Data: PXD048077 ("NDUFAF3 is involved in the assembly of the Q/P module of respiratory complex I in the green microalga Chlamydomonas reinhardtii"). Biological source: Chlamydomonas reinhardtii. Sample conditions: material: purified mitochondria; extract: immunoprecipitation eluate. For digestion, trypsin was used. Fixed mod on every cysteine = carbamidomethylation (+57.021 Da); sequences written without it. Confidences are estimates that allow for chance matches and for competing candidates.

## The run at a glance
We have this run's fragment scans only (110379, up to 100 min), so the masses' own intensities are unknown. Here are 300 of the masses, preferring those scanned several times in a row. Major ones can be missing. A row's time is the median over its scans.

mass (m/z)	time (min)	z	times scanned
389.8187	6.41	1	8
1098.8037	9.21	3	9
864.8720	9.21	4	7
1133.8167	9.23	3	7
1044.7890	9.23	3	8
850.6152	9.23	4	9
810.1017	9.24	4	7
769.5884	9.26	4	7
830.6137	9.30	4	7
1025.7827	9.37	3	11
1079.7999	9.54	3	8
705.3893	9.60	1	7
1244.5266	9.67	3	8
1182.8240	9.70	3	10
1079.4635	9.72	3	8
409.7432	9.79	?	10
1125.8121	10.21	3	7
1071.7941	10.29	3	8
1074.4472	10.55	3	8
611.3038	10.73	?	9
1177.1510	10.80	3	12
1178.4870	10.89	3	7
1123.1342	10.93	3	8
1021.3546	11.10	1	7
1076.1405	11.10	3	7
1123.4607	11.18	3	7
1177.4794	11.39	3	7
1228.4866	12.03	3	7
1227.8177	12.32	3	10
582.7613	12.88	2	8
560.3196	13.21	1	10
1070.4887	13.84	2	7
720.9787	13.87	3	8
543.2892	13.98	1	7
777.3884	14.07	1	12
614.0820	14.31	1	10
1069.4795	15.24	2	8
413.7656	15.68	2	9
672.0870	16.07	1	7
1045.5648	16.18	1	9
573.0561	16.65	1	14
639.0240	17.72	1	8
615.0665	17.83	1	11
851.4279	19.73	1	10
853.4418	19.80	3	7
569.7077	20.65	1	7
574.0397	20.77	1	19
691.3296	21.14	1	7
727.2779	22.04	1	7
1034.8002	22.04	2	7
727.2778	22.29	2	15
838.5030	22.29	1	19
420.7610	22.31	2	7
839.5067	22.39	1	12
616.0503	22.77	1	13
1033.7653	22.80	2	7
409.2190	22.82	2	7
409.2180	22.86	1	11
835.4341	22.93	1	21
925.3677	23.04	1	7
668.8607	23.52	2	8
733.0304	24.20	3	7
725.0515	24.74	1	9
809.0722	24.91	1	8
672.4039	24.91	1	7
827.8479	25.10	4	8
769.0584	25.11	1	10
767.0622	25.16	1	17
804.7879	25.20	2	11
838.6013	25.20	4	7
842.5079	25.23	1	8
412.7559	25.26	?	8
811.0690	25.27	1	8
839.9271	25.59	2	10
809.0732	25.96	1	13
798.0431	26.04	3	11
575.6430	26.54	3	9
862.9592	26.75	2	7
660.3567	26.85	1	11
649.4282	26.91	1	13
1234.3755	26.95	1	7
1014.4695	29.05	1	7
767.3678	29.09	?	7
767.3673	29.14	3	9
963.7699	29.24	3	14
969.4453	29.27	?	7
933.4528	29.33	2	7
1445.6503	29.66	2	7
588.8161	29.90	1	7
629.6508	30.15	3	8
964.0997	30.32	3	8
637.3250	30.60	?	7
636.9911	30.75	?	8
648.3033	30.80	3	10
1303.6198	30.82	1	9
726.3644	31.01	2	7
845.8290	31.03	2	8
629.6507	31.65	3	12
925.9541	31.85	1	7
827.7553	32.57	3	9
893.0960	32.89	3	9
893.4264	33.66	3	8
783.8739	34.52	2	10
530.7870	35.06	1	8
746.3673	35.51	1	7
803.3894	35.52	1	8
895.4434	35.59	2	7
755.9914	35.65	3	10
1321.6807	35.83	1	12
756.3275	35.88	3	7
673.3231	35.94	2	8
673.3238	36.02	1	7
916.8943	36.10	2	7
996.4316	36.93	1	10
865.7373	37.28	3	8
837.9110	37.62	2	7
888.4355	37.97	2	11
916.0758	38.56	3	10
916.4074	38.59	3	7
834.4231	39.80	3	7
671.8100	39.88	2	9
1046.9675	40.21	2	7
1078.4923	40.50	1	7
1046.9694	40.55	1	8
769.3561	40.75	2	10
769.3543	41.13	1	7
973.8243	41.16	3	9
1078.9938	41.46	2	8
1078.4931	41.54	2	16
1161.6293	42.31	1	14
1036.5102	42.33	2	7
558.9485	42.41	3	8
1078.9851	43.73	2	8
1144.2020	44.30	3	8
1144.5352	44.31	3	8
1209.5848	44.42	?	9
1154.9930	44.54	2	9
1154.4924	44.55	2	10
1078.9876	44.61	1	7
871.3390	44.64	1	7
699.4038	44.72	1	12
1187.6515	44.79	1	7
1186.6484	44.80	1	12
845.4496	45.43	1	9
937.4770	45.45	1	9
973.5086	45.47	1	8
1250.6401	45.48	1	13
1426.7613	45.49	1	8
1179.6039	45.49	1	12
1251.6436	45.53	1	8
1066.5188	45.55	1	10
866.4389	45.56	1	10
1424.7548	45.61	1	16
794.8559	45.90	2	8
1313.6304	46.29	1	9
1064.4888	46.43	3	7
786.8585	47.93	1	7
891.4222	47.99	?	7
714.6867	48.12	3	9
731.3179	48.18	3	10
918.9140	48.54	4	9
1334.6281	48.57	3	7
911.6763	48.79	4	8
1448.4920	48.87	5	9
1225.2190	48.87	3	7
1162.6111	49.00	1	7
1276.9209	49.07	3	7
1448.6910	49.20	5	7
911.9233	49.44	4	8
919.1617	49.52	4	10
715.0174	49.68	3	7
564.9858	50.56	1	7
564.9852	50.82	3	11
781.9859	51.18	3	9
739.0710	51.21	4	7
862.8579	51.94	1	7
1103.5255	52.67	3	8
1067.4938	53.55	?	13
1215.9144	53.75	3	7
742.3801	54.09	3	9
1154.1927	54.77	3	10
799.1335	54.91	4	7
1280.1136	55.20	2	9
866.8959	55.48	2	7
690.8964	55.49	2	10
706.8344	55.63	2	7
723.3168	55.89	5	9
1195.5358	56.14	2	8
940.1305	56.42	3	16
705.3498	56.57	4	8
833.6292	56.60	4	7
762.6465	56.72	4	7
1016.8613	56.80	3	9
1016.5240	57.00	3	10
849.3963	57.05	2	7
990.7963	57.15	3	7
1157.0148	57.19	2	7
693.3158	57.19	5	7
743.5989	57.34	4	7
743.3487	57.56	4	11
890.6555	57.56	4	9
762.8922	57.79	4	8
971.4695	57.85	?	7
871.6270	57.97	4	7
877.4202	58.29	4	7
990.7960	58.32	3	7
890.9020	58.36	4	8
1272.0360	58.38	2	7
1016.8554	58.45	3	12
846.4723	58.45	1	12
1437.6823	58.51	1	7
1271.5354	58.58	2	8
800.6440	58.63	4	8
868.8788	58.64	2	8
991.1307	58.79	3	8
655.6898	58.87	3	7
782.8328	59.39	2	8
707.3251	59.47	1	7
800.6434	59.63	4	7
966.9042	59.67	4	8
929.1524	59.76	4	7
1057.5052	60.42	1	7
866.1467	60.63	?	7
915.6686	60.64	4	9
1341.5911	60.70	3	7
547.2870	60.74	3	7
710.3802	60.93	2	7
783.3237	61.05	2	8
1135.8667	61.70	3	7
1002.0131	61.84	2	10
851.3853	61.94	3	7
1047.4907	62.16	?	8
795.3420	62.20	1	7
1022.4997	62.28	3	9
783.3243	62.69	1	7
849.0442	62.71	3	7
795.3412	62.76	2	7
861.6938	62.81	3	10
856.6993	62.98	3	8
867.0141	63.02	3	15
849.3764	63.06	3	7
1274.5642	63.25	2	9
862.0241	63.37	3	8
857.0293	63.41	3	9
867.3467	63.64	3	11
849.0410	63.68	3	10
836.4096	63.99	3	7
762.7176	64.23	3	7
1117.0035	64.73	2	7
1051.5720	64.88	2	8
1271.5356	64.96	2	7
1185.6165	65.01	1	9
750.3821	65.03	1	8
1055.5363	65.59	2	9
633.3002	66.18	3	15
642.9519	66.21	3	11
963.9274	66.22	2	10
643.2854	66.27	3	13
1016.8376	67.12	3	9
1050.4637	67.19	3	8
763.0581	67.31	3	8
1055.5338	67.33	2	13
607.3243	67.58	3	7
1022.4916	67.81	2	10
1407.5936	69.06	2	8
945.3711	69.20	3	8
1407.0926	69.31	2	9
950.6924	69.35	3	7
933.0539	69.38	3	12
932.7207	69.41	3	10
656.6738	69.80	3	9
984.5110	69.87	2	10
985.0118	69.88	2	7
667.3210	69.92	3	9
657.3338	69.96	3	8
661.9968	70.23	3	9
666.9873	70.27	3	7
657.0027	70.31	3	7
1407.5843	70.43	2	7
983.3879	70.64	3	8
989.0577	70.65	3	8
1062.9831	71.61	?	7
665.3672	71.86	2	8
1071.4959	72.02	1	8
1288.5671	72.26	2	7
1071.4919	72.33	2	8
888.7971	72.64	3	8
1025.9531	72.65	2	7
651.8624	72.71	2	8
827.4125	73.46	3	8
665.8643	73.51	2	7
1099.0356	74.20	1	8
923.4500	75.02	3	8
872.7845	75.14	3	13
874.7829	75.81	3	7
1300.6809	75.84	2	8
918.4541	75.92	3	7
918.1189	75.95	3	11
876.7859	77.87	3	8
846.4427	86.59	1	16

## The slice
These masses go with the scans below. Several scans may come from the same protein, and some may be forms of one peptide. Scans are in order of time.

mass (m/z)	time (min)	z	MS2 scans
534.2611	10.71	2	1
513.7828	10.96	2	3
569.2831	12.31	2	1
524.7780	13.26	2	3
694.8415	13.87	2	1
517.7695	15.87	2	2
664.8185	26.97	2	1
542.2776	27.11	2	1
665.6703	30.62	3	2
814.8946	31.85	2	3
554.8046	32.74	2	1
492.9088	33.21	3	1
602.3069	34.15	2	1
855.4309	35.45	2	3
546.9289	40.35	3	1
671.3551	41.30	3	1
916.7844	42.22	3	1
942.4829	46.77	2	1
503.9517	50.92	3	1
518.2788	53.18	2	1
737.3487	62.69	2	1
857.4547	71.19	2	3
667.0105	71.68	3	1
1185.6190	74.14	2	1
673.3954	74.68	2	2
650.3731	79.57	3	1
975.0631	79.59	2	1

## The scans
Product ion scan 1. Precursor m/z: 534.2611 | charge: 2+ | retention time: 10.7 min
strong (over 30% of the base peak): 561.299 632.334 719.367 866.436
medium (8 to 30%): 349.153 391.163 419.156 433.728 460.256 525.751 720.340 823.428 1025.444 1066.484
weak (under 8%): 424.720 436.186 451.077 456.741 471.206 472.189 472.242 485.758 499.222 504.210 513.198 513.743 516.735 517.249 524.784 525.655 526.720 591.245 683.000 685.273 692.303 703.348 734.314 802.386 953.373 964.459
Peptide: SNFSATNAGAK, firm
Source protein: Flagellar associated protein (CHLRE_14g614850v5, A0A2K3CXH6)
Explained peaks:
349.153 → b3
419.156 → b4-NH3
424.720 → y9-H2O^2+
433.728 → y9^2+
436.186 → b4
460.256 → y5
525.751 → precursor-NH3^2+
561.299 → y6
591.245 → b6-NH3
632.334 → y7
719.367 → y8
866.436 → y9

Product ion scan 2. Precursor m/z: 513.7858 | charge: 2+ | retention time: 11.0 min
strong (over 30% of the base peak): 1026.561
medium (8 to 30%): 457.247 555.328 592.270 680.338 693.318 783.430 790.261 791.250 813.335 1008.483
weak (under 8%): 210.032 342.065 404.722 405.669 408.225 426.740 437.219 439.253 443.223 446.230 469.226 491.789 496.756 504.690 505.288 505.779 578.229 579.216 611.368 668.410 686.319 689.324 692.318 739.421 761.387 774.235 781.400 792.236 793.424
Peptide: DKDLAHLSK, good
Source protein: Aminomethyltransferase (CHLRE_03g193750v5, A0A2K3DYI9)
Explained peaks:
555.328 → y5
668.410 → y6
680.338 → b6
783.430 → y7
793.424 → b7
1026.561 → precursor

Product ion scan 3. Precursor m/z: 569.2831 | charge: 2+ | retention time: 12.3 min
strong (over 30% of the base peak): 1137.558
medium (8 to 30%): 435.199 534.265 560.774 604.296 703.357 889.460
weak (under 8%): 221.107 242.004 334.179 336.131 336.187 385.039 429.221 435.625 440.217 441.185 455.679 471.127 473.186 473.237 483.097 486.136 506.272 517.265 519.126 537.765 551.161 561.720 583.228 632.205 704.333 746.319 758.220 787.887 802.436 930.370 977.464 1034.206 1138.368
Peptide: [-17.0265]-QHSVVSTPDGK, firm
Source protein: Aminomethyltransferase (CHLRE_03g193750v5, A0A2K3DYI9)
Explained peaks:
221.107 → a2
336.131 → b3
435.199 → b4
506.272 → a5
517.265 → y5
534.265 → b5
560.774 → precursor-NH3^2+
604.296 → y6
703.357 → y7
704.333 → b7-H2O
802.436 → y8
889.460 → y9
1137.558 → precursor

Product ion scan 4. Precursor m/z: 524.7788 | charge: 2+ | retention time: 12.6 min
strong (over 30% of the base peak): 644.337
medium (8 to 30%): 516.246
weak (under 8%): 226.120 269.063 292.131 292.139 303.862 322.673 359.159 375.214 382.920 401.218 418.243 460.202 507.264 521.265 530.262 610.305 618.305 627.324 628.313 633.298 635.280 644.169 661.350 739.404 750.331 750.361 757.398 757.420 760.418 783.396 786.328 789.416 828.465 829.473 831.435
Peptide: GYAIPEDRK, firm
Source protein: Mitochondrial NADH:ubiquinone oxidoreductase 10 kDa subunit (CHLRE_13g571150v5, Q6QAY2)
Explained peaks:
292.131 → b3
322.673 → y5^2+
401.218 → y3-NH3
418.243 → y3
530.262 → y4-NH3
644.337 → y5
739.404 → y6-H2O
757.420 → y6
828.465 → y7

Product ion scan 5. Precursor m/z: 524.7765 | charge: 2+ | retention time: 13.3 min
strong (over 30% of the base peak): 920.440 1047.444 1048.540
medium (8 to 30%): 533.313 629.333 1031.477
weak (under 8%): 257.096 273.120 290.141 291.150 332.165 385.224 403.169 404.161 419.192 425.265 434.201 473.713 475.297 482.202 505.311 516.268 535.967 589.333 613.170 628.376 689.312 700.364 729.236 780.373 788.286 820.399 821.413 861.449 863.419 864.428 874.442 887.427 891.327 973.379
Peptide: KGYAIPEDR, firm
Source protein: Mitochondrial NADH:ubiquinone oxidoreductase 10 kDa subunit (CHLRE_13g571150v5, Q6QAY2)
Explained peaks:
273.120 → y2-NH3
290.141 → y2
332.165 → b3-NH3
419.192 → y3
516.268 → precursor-NH3^2+
533.313 → b5
629.333 → y5
700.364 → y6
863.419 → y7
874.442 → b8
920.440 → y8

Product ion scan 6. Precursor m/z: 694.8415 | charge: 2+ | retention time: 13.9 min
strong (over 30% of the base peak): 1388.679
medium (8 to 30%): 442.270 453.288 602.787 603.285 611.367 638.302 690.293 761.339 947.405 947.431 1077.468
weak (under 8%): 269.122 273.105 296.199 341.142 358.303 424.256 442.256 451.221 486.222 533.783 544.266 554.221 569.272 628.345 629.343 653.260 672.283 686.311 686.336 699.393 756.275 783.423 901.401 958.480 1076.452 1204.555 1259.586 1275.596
Peptide: LAKEWAEEQER, firm
Source protein: Flagellar associated protein (CHLRE_14g614850v5, A0A2K3CXH6)
Explained peaks:
296.199 → b3-NH3
424.256 → b4-H2O
442.270 → b4
602.787 → y9^2+
603.285 → y9^2+ iso1
628.345 → b5
638.302 → y10^2+
672.283 → y5-H2O
686.336 → precursor-NH3^2+
690.293 → y5
699.393 → b6
761.339 → y6
947.431 → y7
1076.452 → y8
1204.555 → y9
1275.596 → y10
1388.679 → precursor

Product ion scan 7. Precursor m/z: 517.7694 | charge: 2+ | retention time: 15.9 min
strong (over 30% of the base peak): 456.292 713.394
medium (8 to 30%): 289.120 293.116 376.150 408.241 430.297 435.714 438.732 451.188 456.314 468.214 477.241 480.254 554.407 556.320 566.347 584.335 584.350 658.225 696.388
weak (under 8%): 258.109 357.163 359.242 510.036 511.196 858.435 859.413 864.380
Peptide: GTYEQPALR, firm
Source protein: Flagellar radial spoke protein 1 (RSP1, Q27YU0)
Explained peaks:
258.109 → internal EQ
359.242 → y3
438.732 → y7^2+
451.188 → b4
456.292 → y4
480.254 → y8-H2O^2+
584.350 → y5
713.394 → y6

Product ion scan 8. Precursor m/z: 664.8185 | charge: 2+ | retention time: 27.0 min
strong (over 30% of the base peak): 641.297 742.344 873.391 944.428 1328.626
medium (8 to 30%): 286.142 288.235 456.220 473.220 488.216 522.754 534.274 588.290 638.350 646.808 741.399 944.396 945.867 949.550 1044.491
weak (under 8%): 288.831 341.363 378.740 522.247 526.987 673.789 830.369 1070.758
Peptide: GLDVAMTVHDDR, good
Source protein: Aminomethyltransferase (CHLRE_03g193750v5, A0A2K3DYI9)
Explained peaks:
286.142 → b3
522.247 → y9^2+
641.297 → y5
742.344 → y6
873.391 → y7
944.428 → y8
1328.626 → precursor

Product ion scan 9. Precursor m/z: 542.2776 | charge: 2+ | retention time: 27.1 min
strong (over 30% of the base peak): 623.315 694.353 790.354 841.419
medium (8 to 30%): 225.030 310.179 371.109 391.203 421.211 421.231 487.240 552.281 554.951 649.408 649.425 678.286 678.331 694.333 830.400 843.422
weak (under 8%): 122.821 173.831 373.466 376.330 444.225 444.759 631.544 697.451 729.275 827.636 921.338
Peptide: ELFAANQYK, firm
Source protein: Mitochondrial NADH:ubiquinone oxidoreductase 10 kDa subunit (CHLRE_13g571150v5, Q6QAY2)
Explained peaks:
310.179 → y2
421.211 → y7^2+
552.281 → y4
623.315 → y5
694.353 → y6
841.419 → y7

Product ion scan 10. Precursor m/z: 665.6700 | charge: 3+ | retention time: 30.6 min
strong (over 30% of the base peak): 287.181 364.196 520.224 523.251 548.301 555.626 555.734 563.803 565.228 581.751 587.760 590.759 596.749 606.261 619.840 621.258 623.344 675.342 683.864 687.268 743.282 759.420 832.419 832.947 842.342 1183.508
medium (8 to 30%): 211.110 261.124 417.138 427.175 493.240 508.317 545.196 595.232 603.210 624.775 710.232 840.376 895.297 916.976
Peptide: YPAPAEEAAPPAAADLRER, good
Source protein: Flagellar associated protein (CHLRE_14g614850v5, A0A2K3CXH6)
Explained peaks:
261.124 → b2
287.181 → y4^2+
523.251 → internal PPAAAD
548.301 → y10^2+
675.342 → y13-NH3^2+
683.864 → y13^2+
759.420 → y6
832.419 → y16^2+

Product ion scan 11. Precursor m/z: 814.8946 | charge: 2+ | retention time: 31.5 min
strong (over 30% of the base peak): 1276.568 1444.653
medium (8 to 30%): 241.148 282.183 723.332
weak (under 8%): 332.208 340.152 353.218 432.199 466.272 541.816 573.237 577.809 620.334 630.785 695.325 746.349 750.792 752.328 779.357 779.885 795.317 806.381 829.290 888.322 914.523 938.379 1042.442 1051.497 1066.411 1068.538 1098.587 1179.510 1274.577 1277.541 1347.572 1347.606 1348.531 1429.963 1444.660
Peptide: none found

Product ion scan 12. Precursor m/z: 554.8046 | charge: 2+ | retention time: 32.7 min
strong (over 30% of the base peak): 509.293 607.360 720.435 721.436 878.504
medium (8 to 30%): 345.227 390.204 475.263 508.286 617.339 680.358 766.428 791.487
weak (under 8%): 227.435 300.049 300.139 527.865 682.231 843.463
Peptide: ETSALVYAVR, firm
Source protein: Flagellar associated protein (CHLRE_14g614850v5, A0A2K3CXH6)
Explained peaks:
345.227 → y3
508.286 → y4
607.360 → y5
720.435 → y6
791.487 → y7
878.504 → y8

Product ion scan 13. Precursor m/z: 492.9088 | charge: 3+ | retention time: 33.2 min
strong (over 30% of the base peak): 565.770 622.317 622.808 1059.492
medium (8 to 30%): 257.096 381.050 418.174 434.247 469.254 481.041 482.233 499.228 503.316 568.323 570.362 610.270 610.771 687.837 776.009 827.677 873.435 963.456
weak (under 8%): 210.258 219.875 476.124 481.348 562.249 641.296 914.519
Peptide: TMLYDFHVAHGGK with an M+1 precursor, good
Source protein: Aminomethyltransferase (CHLRE_03g193750v5, A0A2K3DYI9)
Explained peaks:
469.254 → y5
499.228 → internal DFHV
565.770 → y10^2+
568.323 → y6
622.317 → y11^2+
687.837 → y12^2+

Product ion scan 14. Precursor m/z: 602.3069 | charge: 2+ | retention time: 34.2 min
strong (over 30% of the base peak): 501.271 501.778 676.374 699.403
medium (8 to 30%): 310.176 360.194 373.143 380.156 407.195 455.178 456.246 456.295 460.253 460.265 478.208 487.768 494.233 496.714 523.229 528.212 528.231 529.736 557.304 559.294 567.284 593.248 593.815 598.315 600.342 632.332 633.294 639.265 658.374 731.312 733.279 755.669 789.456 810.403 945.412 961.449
Peptide: SDPDIGYPAIR, firm
Source protein: Flagellar associated protein (CHLRE_14g614850v5, A0A2K3CXH6)
Explained peaks:
310.176 → y5^2+
456.295 → y4
501.271 → y9^2+
528.231 → b5
676.374 → y6
789.456 → y7

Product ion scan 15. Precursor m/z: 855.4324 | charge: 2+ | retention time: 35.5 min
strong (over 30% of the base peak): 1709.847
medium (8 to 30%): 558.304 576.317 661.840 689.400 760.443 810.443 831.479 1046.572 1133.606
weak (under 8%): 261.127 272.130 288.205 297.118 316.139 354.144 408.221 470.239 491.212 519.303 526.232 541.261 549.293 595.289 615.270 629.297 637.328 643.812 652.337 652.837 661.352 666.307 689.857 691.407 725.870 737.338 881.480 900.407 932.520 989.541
Peptide: YPAPAEEAAPPAAADLR, good
Source protein: Flagellar associated protein (CHLRE_14g614850v5, A0A2K3CXH6)
Explained peaks:
261.127 → b2
288.205 → y2
629.297 → b6
689.857 → y14^2+
810.443 → y8
881.480 → y9
900.407 → b9

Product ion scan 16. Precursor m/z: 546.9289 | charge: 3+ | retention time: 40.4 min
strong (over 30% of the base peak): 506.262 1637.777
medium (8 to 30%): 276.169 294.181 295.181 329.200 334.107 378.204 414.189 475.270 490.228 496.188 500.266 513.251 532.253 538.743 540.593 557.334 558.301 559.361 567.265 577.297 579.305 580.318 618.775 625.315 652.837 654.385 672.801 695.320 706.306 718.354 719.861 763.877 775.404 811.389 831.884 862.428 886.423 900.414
Peptide: N[+0.9840]SMLKHDFSAPDFK with an M+1 precursor, good
Source protein: Uncharacterized protein (CHLRE_01g007850v5, A8JCW1)
Explained peaks:
276.169 → y2-H2O
294.181 → y2
334.107 → b3
414.189 → b7^2+
506.262 → y4
532.253 → y9^2+
540.593 → precursor-H2O^3+
577.297 → y5
652.837 → y11^2+
672.801 → b12^2+
695.320 → b6-NH3
718.354 → y12^2+
811.389 → y7

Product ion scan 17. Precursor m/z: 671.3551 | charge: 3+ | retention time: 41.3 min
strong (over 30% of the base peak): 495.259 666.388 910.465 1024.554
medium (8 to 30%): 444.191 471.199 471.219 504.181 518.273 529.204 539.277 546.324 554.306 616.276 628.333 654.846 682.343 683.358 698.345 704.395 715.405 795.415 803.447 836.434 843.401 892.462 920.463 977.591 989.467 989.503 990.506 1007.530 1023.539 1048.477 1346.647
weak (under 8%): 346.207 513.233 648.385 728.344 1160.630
Peptide: EVRPALEDLPGMSAEAAKK, good
Source protein: Flagellar associated protein (CHLRE_14g614850v5, A0A2K3CXH6)
Explained peaks:
444.191 → internal PGMSA
495.259 → y10^2+
546.324 → y5
648.385 → b6-H2O
654.846 → b12^2+
666.388 → b6
698.345 → b13^2+
704.395 → y7
892.462 → y9
910.465 → b8
989.503 → y10
1023.539 → b9
1346.647 → y13

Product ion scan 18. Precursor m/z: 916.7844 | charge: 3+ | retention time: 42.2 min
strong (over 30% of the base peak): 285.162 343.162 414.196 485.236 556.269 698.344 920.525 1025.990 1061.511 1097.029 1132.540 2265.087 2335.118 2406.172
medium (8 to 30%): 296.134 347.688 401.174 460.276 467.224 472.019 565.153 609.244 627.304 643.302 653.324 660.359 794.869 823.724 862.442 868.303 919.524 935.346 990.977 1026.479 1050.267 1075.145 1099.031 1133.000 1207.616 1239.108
Peptide: AAEAAAAAAAEESGEEITADPKPHVWR, good
Source protein: Flagellar radial spoke protein 1 (RSP1, Q27YU0)
Explained peaks:
343.162 → b4
347.688 → y5^2+
414.196 → b5
467.224 → b6-H2O
485.236 → b6
556.269 → b7
627.304 → b8
660.359 → y11^2+
698.344 → b9
919.524 → y7
920.525 → y7 iso1
1025.990 → y18^2+
1061.511 → y19^2+
1097.029 → y20^2+
1132.540 → y21^2+
1239.108 → y24^2+
2335.118 → y22
2406.172 → y23

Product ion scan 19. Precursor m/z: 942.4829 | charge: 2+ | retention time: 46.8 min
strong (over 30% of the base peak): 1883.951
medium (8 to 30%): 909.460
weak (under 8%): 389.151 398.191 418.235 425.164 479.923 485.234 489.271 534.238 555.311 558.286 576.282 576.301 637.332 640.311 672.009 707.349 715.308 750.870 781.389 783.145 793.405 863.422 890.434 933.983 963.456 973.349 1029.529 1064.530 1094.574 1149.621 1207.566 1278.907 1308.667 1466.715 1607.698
Peptide: EVRPALEDLPGMSAEAAK, tentative
Source protein: Flagellar associated protein (CHLRE_14g614850v5, A0A2K3CXH6), if the peptide is right
Explained peaks:
418.235 → y4
489.271 → y5
558.286 → y6-H2O
576.301 → y6
707.349 → y7
933.983 → precursor-NH3^2+
1308.667 → b12
1466.715 → b14

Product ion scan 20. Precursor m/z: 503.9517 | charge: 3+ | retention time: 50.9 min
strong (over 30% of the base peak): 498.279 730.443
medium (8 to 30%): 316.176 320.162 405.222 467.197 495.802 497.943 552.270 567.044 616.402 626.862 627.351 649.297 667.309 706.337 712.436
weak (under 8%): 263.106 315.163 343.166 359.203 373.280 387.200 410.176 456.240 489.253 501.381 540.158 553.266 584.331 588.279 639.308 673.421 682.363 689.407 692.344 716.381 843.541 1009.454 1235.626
Peptide: EKFDFLGGDIIKK, firm
Source protein: Aminomethyltransferase (CHLRE_03g193750v5, A0A2K3DYI9)
Explained peaks:
387.200 → b3-H2O
495.802 → y9^2+
497.943 → precursor-H2O^3+
498.279 → precursor-NH3^3+
501.381 → y4
553.266 → b10-NH3^2+
616.402 → y5
626.862 → y11^2+
639.308 → a5
649.297 → b5-H2O
667.309 → b5
673.421 → y6
682.363 → b12^2+
712.436 → y7-H2O
730.443 → y7
843.541 → y8
1009.454 → b9
1235.626 → b11

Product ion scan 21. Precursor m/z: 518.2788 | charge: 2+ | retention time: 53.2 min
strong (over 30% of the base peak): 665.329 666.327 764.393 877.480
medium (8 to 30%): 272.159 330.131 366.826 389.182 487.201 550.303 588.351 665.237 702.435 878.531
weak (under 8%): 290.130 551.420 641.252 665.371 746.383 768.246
Peptide: SAIVDVQ[+0.9840]FR, good
Source protein: Dynein axonemal heavy chain 7 (CHLRE_05g244250v5, A0A2K3DSC5)
Explained peaks:
272.159 → b3
550.303 → y4
665.329 → y5
746.383 → y6-H2O
764.393 → y6
877.480 → y7

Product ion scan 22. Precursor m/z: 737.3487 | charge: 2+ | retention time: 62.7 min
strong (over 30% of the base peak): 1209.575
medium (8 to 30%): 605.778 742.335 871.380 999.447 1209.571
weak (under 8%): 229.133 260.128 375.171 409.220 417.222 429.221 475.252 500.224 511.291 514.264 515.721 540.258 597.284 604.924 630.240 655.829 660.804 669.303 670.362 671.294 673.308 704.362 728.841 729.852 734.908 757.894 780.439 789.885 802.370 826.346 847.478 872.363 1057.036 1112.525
Peptide: YTPLQEAMMYAR, firm
Source protein: Flagellar associated protein (CHLRE_14g614850v5, A0A2K3CXH6)
Explained peaks:
229.133 → y2-NH3
409.220 → y3
475.252 → b4
500.224 → y8^2+
540.258 → y4
671.294 → y5
728.841 → precursor-NH3^2+
742.335 → y6
871.380 → y7
999.447 → y8
1112.525 → y9
1209.575 → y10

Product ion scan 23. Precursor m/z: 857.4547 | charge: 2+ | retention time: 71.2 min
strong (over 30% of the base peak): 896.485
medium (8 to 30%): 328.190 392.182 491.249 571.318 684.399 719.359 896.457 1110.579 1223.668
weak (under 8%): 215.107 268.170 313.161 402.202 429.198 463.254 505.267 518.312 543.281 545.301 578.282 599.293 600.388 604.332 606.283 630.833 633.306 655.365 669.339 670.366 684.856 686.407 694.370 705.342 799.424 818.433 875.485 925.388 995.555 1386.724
Peptide: DVIYLDVPDLPAEVR, firm
Source protein: Flagellar radial spoke protein 1 (RSP1, Q27YU0)
Explained peaks:
328.190 → b3
392.182 → internal YLD
463.254 → a4
491.249 → b4
505.267 → internal IYLD
571.318 → y5
604.332 → b5
684.399 → y6
684.856 → y12-H2O^2+
719.359 → b6
799.424 → y7
818.433 → b7
896.485 → y8
995.555 → y9
1110.579 → y10
1223.668 → y11
1386.724 → y12

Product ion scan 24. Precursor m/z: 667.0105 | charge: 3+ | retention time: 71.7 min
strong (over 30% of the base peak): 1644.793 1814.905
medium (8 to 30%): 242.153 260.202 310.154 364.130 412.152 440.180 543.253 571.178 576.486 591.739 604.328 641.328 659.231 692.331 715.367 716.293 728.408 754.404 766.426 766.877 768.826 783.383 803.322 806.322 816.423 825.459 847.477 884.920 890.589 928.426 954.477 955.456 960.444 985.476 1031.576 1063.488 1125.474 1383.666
Peptide: ALGLNFGGDSLEAIEHDLK, firm
Source protein: Flagellar radial spoke protein 1 (RSP1, Q27YU0)
Explained peaks:
242.153 → b3
260.202 → y2
641.328 → y5
692.331 → y13^2+
754.404 → y6
825.459 → y7
954.477 → y8
1383.666 → y13
1644.793 → y15
1814.905 → y17

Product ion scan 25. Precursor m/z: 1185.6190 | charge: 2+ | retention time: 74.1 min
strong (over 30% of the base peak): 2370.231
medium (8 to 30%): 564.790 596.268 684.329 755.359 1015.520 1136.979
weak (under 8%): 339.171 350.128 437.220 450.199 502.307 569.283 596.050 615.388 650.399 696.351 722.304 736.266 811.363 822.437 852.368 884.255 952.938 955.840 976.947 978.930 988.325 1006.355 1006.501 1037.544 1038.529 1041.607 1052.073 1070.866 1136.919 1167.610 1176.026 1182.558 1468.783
Peptide: GAGVDNVAAFIGQEPDTIINQLK, good
Source protein: Flagellar radial spoke protein 1 (RSP1, Q27YU0)
Explained peaks:
502.307 → y4
596.268 → b7-NH3
615.388 → y5
684.329 → b8
755.359 → b9
1015.520 → b11
1041.607 → y9
1468.783 → y13
2370.231 → precursor

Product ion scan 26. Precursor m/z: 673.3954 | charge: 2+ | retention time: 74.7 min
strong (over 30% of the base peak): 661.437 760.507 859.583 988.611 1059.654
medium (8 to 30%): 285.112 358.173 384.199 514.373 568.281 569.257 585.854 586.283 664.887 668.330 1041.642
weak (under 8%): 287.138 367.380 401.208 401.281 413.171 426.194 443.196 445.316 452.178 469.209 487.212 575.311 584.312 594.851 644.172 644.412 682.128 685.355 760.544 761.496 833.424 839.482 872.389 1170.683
Peptide: TGQAEVVFLLLR, firm
Source protein: Flagellar associated protein (CHLRE_14g614850v5, A0A2K3CXH6)
Explained peaks:
287.138 → b3
358.173 → b4
401.281 → y3
469.209 → b5-H2O
487.212 → b5
514.373 → y4
568.281 → b6-H2O
569.257 → b6-NH3
585.854 → y10-NH3^2+
586.283 → b6
644.412 → y5-NH3
661.437 → y5
664.887 → precursor-NH3^2+
668.330 → b7-NH3
685.355 → b7
760.507 → y6
859.583 → y7
988.611 → y8
1041.642 → y9-H2O
1059.654 → y9
1170.683 → y10-NH3

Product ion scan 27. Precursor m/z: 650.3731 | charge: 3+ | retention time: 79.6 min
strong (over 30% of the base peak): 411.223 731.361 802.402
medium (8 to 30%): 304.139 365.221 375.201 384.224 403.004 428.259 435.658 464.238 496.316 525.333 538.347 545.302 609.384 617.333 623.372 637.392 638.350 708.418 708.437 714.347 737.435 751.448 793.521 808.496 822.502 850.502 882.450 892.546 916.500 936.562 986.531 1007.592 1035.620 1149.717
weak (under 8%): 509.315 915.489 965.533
Peptide: VGAVPLAELLALADAGLAER, good
Source protein: Flagellar associated protein (CHLRE_14g614850v5, A0A2K3CXH6)
Explained peaks:
375.201 → y3
411.223 → internal PLAE
545.302 → y5
637.392 → internal PLAELL
714.347 → y7-NH3
731.361 → y7
802.402 → y8
822.502 → a9
850.502 → b9
915.489 → y9
916.500 → y19-H2O^2+
986.531 → y10

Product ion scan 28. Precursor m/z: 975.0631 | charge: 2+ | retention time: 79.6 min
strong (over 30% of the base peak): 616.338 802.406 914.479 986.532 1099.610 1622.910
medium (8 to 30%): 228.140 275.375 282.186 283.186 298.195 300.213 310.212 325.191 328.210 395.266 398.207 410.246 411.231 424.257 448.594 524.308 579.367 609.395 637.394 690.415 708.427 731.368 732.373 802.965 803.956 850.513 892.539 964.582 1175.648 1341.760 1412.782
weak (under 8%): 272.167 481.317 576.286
The same neutral mass as scan 27, in a different charge state and at about the same time. The peaks in common include scan 27's b9, y7, y8 and y10.
Peptide: VGAVPLAELLALADAGLAER, good
Source protein: Flagellar associated protein (CHLRE_14g614850v5, A0A2K3CXH6)
Explained peaks:
310.212 → internal VPL
424.257 → b5
524.308 → internal PLAEL
616.338 → y6
637.394 → internal PLAELL
731.368 → y7
802.406 → y8
802.965 → y16-H2O^2+
850.513 → b9
986.532 → y10
1099.610 → y11
1341.760 → y13
1412.782 → y14
1622.910 → y16

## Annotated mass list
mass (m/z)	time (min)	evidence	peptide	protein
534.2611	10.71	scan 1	SNFSATNAGAK	Flagellar associated protein (A0A2K3CXH6)
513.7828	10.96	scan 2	DKDLAHLSK	Aminomethyltransferase (A0A2K3DYI9)
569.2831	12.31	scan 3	[-17.0265]-QHSVVSTPDGK	Aminomethyltransferase (A0A2K3DYI9)
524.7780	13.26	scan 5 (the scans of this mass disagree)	KGYAIPEDR	Mitochondrial NADH:ubiquinone oxidoreductase 10 kDa subunit (Q6QAY2)
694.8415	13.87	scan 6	LAKEWAEEQER	Flagellar associated protein (A0A2K3CXH6)
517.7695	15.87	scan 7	GTYEQPALR	RSP1
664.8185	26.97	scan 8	GLDVAMTVHDDR	Aminomethyltransferase (A0A2K3DYI9)
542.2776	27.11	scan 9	ELFAANQYK	Mitochondrial NADH:ubiquinone oxidoreductase 10 kDa subunit (Q6QAY2)
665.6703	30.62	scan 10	YPAPAEEAAPPAAADLRER	Flagellar associated protein (A0A2K3CXH6)
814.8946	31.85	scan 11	unknown	-
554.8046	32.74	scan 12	ETSALVYAVR	Flagellar associated protein (A0A2K3CXH6)
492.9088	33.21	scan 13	TMLYDFHVAHGGK with an M+1 precursor	Aminomethyltransferase (A0A2K3DYI9)
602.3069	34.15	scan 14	SDPDIGYPAIR	Flagellar associated protein (A0A2K3CXH6)
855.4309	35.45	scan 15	YPAPAEEAAPPAAADLR	Flagellar associated protein (A0A2K3CXH6)
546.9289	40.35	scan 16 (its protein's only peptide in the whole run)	N[+0.9840]SMLKHDFSAPDFK with an M+1 precursor	Uncharacterized protein (A8JCW1) (rests on one peptide)
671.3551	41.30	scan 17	EVRPALEDLPGMSAEAAKK	Flagellar associated protein (A0A2K3CXH6)
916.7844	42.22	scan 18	AAEAAAAAAAEESGEEITADPKPHVWR	RSP1
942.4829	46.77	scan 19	EVRPALEDLPGMSAEAAK (uncertain)	Flagellar associated protein (A0A2K3CXH6), if the peptide is right
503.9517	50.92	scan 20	EKFDFLGGDIIKK	Aminomethyltransferase (A0A2K3DYI9)
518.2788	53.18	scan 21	SAIVDVQ[+0.9840]FR	Dynein axonemal heavy chain 7 (A0A2K3DSC5)
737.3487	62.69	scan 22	YTPLQEAMMYAR	Flagellar associated protein (A0A2K3CXH6)
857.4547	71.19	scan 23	DVIYLDVPDLPAEVR	RSP1
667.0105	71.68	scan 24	ALGLNFGGDSLEAIEHDLK	RSP1
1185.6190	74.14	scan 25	GAGVDNVAAFIGQEPDTIINQLK	RSP1
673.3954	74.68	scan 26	TGQAEVVFLLLR	Flagellar associated protein (A0A2K3CXH6)
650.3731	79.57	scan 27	VGAVPLAELLALADAGLAER	Flagellar associated protein (A0A2K3CXH6)
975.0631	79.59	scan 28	VGAVPLAELLALADAGLAER	Flagellar associated protein (A0A2K3CXH6)

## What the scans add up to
- Scans 1, 6, 10, 12, 14, 15, 17, 22, 26, 27 and 28: 10 peptides of Flagellar associated protein (CHLRE_14g614850v5, A0A2K3CXH6). These scans cover residues 1259-1278, 1282-1300, 1369-1378, 1549-1559, 1613-1624, 1640-1662, 1668-1686 and 1800-1810 of its 2057 residues. Scan 19 may belong here too.
- Scans 2, 3, 8, 13 and 20: 5 peptides of Aminomethyltransferase (CHLRE_03g193750v5, A0A2K3DYI9). These scans cover residues 45-57, 159-167, 176-187, 309-321 and 343-353 of its 419 residues.
- Scans 4, 5 and 9: 3 peptides of Mitochondrial NADH:ubiquinone oxidoreductase 10 kDa subunit (CHLRE_13g571150v5, Q6QAY2). These scans cover residues 68-86 of its 86 residues.
- Scans 7, 18, 23, 24 and 25: 5 peptides of Flagellar radial spoke protein 1 (RSP1, Q27YU0). These scans cover residues 353-367, 467-489, 500-526, 529-547 and 682-690 of its 814 residues.